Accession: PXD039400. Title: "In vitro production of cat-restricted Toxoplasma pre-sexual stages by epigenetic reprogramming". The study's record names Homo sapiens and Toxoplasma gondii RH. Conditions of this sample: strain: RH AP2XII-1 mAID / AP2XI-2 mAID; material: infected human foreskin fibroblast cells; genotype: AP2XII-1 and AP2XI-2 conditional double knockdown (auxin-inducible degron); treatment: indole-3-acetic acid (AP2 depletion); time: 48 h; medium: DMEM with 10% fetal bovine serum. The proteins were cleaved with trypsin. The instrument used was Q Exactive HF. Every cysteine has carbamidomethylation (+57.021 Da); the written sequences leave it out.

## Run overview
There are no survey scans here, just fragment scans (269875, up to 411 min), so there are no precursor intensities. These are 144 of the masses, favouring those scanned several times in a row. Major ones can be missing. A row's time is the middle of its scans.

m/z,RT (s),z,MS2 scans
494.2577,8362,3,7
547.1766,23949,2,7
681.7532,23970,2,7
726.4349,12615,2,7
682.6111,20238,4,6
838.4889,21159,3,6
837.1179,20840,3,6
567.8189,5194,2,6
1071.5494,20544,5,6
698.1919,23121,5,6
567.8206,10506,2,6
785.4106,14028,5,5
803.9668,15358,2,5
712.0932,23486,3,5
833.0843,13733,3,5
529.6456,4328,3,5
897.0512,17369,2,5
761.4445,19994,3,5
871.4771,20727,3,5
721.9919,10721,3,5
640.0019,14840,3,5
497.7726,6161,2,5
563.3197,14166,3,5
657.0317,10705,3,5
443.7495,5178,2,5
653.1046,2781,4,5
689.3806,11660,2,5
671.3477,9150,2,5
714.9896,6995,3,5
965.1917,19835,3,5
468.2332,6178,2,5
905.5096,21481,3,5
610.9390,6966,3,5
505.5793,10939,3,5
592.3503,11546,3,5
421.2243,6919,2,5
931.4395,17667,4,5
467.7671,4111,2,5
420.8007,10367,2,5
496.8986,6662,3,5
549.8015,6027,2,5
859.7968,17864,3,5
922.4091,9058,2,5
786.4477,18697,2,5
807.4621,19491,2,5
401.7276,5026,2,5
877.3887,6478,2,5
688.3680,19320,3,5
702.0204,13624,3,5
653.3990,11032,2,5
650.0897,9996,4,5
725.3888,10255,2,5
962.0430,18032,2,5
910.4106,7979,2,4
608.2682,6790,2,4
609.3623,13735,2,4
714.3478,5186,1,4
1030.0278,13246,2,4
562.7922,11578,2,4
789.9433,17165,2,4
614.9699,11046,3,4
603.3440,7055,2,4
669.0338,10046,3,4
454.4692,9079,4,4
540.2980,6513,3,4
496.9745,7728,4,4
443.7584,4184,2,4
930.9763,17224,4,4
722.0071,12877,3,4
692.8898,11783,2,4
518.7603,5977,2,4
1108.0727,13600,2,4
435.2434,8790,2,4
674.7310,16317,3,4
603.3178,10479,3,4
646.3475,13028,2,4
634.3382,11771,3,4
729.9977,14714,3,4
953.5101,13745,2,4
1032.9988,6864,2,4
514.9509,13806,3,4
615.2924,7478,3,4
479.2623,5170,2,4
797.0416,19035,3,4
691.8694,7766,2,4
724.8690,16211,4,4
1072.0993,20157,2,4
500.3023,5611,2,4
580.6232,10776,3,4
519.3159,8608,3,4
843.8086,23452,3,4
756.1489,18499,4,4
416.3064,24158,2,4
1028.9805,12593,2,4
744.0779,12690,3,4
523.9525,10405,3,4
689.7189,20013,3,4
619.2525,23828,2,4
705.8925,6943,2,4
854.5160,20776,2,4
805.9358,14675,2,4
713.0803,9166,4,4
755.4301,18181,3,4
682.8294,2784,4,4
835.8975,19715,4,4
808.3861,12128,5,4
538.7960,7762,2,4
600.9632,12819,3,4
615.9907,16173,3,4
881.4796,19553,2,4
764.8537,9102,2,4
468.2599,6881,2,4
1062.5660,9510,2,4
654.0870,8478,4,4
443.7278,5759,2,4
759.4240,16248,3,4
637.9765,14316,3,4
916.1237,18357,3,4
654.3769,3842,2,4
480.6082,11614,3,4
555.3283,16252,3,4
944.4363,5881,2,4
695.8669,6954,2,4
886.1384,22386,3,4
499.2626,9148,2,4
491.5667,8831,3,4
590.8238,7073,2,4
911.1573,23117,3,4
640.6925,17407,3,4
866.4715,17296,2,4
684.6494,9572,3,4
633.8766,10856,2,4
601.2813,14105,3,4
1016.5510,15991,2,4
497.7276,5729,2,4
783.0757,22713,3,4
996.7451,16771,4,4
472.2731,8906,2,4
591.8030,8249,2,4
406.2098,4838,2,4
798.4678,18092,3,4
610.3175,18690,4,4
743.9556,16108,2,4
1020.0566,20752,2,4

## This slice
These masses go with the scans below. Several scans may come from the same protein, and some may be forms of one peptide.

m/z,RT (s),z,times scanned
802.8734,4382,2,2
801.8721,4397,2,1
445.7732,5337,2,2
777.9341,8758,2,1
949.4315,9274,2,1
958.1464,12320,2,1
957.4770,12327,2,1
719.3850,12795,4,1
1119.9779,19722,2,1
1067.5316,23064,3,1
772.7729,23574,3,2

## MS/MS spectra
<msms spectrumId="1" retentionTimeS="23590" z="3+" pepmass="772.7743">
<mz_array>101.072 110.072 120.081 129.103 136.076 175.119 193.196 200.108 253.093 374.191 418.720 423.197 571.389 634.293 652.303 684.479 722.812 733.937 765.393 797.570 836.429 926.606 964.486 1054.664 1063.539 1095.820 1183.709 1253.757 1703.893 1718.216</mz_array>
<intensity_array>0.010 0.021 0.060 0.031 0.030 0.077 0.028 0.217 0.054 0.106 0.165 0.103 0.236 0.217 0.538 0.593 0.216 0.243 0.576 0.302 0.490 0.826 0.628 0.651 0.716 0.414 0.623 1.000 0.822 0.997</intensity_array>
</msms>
Top candidate: HDVAQTIAQVAQQELIALLVR (prob. 99%)
Labelled peaks:
101.072	immonium Q
110.072	immonium H
175.119	y1
253.093	b2
374.191	b7-H2O 2+
418.720	b8 2+
423.197	b4
571.389	y5
634.293	b6-H2O
652.303	b6
684.479	y6
765.393	b7
797.570	y7
836.429	b8
926.606	y8
964.486	b9
1054.664	y9
1253.757	y11

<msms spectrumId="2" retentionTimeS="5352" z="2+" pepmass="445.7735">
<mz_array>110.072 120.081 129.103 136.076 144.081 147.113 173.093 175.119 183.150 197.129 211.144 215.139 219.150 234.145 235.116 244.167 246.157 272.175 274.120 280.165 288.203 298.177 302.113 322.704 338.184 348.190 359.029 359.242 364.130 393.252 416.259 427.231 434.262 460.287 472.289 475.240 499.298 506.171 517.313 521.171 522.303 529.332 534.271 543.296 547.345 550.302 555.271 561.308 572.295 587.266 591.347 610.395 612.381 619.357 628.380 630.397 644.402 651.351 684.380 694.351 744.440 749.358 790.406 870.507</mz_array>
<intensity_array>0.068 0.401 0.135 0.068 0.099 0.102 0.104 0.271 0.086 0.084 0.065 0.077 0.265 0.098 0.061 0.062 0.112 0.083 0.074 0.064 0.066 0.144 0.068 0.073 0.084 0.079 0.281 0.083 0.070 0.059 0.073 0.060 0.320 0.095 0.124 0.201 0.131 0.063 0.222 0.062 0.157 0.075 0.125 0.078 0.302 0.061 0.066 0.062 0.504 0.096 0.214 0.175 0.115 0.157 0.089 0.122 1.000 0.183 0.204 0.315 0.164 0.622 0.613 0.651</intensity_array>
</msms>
Top candidate: FVPLSLSK (prob. 98%)
Labelled peaks:
120.081	immonium F
129.103	y1-H2O
147.113	y1
219.150	a2
234.145	y2
280.165	int(PLS-H2O)
298.177	int(PLS)
322.704	y6 2+
434.262	y4
529.332	y5-H2O
547.345	y5
644.402	y6
744.440	b7

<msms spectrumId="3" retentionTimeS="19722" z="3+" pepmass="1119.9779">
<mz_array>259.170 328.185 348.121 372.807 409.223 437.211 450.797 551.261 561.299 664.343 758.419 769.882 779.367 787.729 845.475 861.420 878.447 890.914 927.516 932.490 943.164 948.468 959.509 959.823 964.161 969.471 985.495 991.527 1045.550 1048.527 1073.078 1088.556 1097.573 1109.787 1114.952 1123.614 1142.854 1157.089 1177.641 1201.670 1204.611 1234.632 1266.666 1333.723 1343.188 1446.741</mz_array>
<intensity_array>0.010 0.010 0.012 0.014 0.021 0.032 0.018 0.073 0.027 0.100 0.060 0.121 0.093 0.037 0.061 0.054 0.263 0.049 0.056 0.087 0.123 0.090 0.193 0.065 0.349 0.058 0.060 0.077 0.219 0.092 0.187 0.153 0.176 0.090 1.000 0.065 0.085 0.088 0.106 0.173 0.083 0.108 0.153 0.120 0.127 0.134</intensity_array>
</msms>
Top candidate: unassigned

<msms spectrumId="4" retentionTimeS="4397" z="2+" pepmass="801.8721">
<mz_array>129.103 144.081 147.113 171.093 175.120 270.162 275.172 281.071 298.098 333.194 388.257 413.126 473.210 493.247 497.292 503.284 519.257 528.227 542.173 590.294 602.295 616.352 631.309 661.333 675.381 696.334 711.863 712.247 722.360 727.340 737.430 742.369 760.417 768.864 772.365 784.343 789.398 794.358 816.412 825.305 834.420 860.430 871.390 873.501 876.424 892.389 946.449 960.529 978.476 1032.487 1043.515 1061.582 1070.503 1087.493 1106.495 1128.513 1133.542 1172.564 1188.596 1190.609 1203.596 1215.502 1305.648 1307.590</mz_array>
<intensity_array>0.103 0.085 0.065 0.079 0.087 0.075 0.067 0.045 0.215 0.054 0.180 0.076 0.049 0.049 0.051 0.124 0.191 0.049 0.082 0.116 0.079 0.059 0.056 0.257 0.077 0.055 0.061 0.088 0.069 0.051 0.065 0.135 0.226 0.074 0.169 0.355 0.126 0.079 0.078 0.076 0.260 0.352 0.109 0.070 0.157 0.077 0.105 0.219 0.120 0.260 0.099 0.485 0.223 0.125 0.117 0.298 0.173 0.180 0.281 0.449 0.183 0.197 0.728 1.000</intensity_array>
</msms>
Top candidate: CHDETSLSGLDLGAK (prob. 90%)
Labelled peaks:
129.103	y1-H2O
147.113	y1
275.172	y3
298.098	b2
388.257	y4
413.126	b3
503.284	y5
542.173	b4
712.247	b6-H2O
760.417	y8
825.305	b7-H2O
873.501	y9
960.529	y10
1061.582	y11
1190.609	y12
1215.502	b11
1305.648	y13

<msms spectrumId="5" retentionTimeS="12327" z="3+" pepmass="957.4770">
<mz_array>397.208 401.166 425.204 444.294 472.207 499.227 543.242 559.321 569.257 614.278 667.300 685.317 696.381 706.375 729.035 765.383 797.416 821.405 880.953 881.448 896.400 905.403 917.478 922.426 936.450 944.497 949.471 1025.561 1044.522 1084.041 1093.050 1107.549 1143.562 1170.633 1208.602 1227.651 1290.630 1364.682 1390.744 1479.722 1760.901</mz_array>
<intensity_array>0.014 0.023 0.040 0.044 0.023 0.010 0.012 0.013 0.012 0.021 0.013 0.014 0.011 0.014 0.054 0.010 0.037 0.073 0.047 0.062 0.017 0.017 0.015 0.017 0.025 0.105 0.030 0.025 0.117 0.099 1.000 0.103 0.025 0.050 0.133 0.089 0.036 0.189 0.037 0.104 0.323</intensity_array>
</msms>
Top candidate: AAAPSSEAPPTEPALDGVTYFTHDGVLR isolated at M+1 (prob. 90%)
Labelled peaks:
397.208	int(PALD)
401.166	int(PSSE)
425.204	int(PPTE)
444.294	y4
472.207	int(PSSEA)
559.321	y5
569.257	int(PSSEAP)
614.278	b7
667.300	b8-H2O
685.317	b8
696.381	y6
797.416	y7
880.953	y16 2+
881.448	y16 2+ M+1
944.497	y8
1044.522	y19 2+
1084.041	y20-H2O 2+
1093.050	y20 2+
1107.549	y9
1208.602	y10
1364.682	y12
1479.722	y13
1760.901	y16

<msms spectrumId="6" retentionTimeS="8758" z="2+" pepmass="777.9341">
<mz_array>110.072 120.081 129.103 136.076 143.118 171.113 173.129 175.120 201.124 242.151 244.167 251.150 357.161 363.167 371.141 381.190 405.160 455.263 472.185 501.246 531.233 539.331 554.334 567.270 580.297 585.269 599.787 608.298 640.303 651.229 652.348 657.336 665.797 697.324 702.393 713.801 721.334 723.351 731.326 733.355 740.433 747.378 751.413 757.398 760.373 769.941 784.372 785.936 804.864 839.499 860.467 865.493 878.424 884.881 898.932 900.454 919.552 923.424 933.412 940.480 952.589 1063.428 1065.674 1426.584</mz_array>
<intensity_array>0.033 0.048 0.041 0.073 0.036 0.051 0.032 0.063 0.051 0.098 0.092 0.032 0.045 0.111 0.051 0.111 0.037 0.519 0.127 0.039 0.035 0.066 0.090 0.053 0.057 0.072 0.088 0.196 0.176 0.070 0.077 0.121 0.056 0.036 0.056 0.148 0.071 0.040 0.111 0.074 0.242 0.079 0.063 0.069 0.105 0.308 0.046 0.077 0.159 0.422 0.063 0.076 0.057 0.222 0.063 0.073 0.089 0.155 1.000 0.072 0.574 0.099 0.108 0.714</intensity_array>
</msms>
Top candidate: EVCTIIVSVVPNPK (prob. 99%)
Labelled peaks:
129.103	y1-H2O
201.124	a2
244.167	y2
371.141	b3-H2O
455.263	y4
472.185	b4-H2O
554.334	y5
585.269	b5-H2O
740.433	y7
839.499	y8
952.589	y9
1065.674	y10

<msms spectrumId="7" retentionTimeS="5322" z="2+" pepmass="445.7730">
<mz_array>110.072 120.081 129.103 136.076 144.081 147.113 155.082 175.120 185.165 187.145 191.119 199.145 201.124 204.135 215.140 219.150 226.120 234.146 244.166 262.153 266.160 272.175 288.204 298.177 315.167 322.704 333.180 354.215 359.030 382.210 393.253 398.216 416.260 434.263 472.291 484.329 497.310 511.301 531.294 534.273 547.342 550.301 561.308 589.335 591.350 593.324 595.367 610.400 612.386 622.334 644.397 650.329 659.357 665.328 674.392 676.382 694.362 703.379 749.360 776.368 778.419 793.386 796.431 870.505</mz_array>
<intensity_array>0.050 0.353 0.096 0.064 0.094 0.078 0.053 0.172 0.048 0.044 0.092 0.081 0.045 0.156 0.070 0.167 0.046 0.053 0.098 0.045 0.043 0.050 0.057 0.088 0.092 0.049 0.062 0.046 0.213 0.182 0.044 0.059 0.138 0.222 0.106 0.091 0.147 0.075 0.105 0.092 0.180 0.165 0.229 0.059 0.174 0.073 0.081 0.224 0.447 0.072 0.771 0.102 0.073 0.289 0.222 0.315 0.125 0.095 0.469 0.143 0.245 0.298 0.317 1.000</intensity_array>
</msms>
Same precursor as scan 2. Shared peaks include that scan's y1, y2, y4, y5, y6 and y6 2+.
Top candidate: FVPLSLSK (prob. 99%)
Labelled peaks:
120.081	immonium F
129.103	y1-H2O
147.113	y1
219.150	a2
234.146	y2
322.704	y6 2+
434.263	y4
547.342	y5
644.397	y6

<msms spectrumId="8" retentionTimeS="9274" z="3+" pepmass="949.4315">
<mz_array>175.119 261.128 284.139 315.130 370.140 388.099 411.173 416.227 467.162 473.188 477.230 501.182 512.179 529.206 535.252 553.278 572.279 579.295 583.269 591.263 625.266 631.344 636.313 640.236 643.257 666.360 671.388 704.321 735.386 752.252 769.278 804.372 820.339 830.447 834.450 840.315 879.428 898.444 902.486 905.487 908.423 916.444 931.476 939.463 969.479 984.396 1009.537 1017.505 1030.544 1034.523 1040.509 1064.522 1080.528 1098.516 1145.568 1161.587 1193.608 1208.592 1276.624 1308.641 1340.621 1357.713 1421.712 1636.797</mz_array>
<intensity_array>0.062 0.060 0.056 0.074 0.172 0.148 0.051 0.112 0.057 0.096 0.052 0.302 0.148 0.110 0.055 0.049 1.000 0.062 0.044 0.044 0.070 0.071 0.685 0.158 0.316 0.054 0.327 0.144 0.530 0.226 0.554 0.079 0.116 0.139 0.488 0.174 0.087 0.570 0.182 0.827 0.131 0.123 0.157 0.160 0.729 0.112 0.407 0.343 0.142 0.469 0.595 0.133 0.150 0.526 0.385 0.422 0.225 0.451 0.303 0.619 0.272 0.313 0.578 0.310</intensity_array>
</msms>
Top candidate: unassigned

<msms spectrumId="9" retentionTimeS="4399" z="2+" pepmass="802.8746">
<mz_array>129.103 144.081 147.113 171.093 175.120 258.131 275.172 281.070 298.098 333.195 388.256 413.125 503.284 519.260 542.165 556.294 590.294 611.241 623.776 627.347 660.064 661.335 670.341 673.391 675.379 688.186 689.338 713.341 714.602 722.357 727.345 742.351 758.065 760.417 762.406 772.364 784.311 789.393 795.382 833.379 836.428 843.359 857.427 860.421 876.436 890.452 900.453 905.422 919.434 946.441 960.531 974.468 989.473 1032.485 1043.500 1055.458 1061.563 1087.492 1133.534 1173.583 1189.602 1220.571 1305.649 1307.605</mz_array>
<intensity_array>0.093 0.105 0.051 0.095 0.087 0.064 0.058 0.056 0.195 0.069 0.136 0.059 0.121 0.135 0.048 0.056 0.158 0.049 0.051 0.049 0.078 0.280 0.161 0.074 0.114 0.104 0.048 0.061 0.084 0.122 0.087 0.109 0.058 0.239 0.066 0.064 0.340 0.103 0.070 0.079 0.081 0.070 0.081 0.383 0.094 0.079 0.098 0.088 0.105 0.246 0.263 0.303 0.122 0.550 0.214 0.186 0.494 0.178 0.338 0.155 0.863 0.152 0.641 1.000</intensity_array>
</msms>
Top candidate: CHDETSLSGLDLGAK isolated at M+2 (prob. 90%)
Labelled peaks:
129.103	y1-H2O
147.113	y1
275.172	y3
298.098	b2
388.256	y4
413.125	b3
503.284	y5
542.165	b4
673.391	y7
713.341	y14-NH3 2+
760.417	y8
960.531	y10
1173.583	y12-NH3
1305.649	y13

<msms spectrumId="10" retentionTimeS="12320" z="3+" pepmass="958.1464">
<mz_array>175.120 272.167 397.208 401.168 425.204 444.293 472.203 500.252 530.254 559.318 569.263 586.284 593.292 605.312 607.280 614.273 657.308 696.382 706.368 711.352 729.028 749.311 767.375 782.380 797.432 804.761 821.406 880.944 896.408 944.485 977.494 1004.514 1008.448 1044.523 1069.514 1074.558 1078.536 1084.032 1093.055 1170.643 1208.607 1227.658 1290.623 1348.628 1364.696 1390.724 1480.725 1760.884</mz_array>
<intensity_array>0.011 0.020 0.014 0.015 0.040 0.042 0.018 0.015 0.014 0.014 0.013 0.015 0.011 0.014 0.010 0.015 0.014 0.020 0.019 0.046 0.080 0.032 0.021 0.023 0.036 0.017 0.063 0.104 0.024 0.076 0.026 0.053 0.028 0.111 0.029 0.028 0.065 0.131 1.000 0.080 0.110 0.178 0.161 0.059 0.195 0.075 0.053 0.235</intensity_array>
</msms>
Top candidate: AAAPSSEAPPTEPALDGVTYFTHDGVLR isolated at M+3 (prob. 90%)
Labelled peaks:
175.120	y1
397.208	int(PALD)
401.168	int(PSSE)
425.204	int(PPTE)
444.293	y4
472.203	int(PSSEA)
559.318	y5
586.284	a7
593.292	int(PPTEPA)
614.273	b7
696.382	y6
782.380	b9
797.432	y7
880.944	y16 2+
944.485	y8
1044.523	y19 2+
1084.032	y20-H2O 2+
1093.055	y20 2+
1208.607	y10
1290.623	y11-NH3
1364.696	y12
1760.884	y16

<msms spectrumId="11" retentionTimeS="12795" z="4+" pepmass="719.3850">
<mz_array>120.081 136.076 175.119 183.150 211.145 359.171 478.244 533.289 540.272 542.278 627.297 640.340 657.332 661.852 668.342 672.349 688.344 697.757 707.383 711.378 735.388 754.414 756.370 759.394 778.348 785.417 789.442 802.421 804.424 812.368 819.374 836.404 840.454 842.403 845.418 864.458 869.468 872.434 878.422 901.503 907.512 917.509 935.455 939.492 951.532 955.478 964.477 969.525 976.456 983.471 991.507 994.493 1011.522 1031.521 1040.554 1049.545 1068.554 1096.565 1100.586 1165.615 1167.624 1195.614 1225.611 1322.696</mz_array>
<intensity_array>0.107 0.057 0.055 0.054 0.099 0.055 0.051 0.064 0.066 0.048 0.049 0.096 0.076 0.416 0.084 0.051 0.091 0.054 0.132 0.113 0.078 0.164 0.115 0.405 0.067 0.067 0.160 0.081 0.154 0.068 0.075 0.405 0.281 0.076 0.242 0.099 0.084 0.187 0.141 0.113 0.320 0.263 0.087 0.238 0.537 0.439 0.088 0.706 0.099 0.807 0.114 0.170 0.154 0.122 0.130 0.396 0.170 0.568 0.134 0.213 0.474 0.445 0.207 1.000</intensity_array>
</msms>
Top candidate: GAGPRPEGNFLVPLFPGGAAPLPEKEEK (prob. 90%)
Labelled peaks:
120.081	immonium F
183.150	int(PL-CO)
211.145	int(PL)
359.171	int(FPGG)
533.289	y4
540.272	b11-NH3 2+
661.852	y13 2+
735.388	y14 2+
759.394	y6
819.374	b9-NH3
836.404	b9
840.454	y16 2+
951.532	y8-H2O
955.478	a10
969.525	y8
983.471	b10
1040.554	y9
1068.554	a11
1096.565	b11
1167.624	a12
1195.614	b12
1322.696	y13

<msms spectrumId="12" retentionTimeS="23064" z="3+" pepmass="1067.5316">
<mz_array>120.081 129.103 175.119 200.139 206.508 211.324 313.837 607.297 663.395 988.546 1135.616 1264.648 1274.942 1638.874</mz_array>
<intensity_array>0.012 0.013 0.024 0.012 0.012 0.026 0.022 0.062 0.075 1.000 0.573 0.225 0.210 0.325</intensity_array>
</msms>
Top candidate: SVDKPTGDDGYGGLLSFVQEFPEVFEIVR (prob. 60%)
Labelled peaks:
120.081	immonium F
175.119	y1
663.395	y5
988.546	y8
1135.616	y9
1264.648	y10
1638.874	y13

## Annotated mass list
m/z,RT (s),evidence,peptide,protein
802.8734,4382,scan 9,CHDETSLSGLDLGAK isolated at M+2,SAG-related sequence SRS47D (A0A7J6JZY7)
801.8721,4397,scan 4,CHDETSLSGLDLGAK,SAG-related sequence SRS47D (A0A7J6JZY7)
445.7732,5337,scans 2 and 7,FVPLSLSK,SAG-related sequence SRS47D (A0A7J6JZY7)
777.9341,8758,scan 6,EVCTIIVSVVPNPK,SAG-related sequence SRS47D (A0A7J6JZY7)
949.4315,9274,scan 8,unknown,-
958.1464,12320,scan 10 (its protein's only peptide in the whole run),AAAPSSEAPPTEPALDGVTYFTHDGVLR isolated at M+3,Uncharacterized protein (A0A125YY19) (rests on one peptide)
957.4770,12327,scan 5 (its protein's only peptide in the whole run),AAAPSSEAPPTEPALDGVTYFTHDGVLR isolated at M+1,Uncharacterized protein (A0A125YY19) (rests on one peptide)
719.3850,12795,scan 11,GAGPRPEGNFLVPLFPGGAAPLPEKEEK,KH domain protein (A0A0F7V477)
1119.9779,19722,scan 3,unknown,-
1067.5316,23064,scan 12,SVDKPTGDDGYGGLLSFVQEFPEVFEIVR (uncertain),"KH domain protein (A0A0F7V477), if the peptide is right"
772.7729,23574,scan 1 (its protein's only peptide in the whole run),HDVAQTIAQVAQQELIALLVR,Uncharacterized protein (A0A125YY19) (rests on one peptide)

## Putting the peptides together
- Scans 1, 5 and 10: 2 peptides of Uncharacterized protein (TGVEG_313750, A0A125YY19, Toxoplasma gondii). These scans cover residues 48-68 and 232-259 of its 296 residues.
- Scans 2, 4, 6, 7 and 9: 3 peptides of SAG-related sequence SRS47D (TGRH88_038770, A0A7J6JZY7, Toxoplasma gondii). These scans cover residues 54-61, 241-255 and 308-321 of its 375 residues.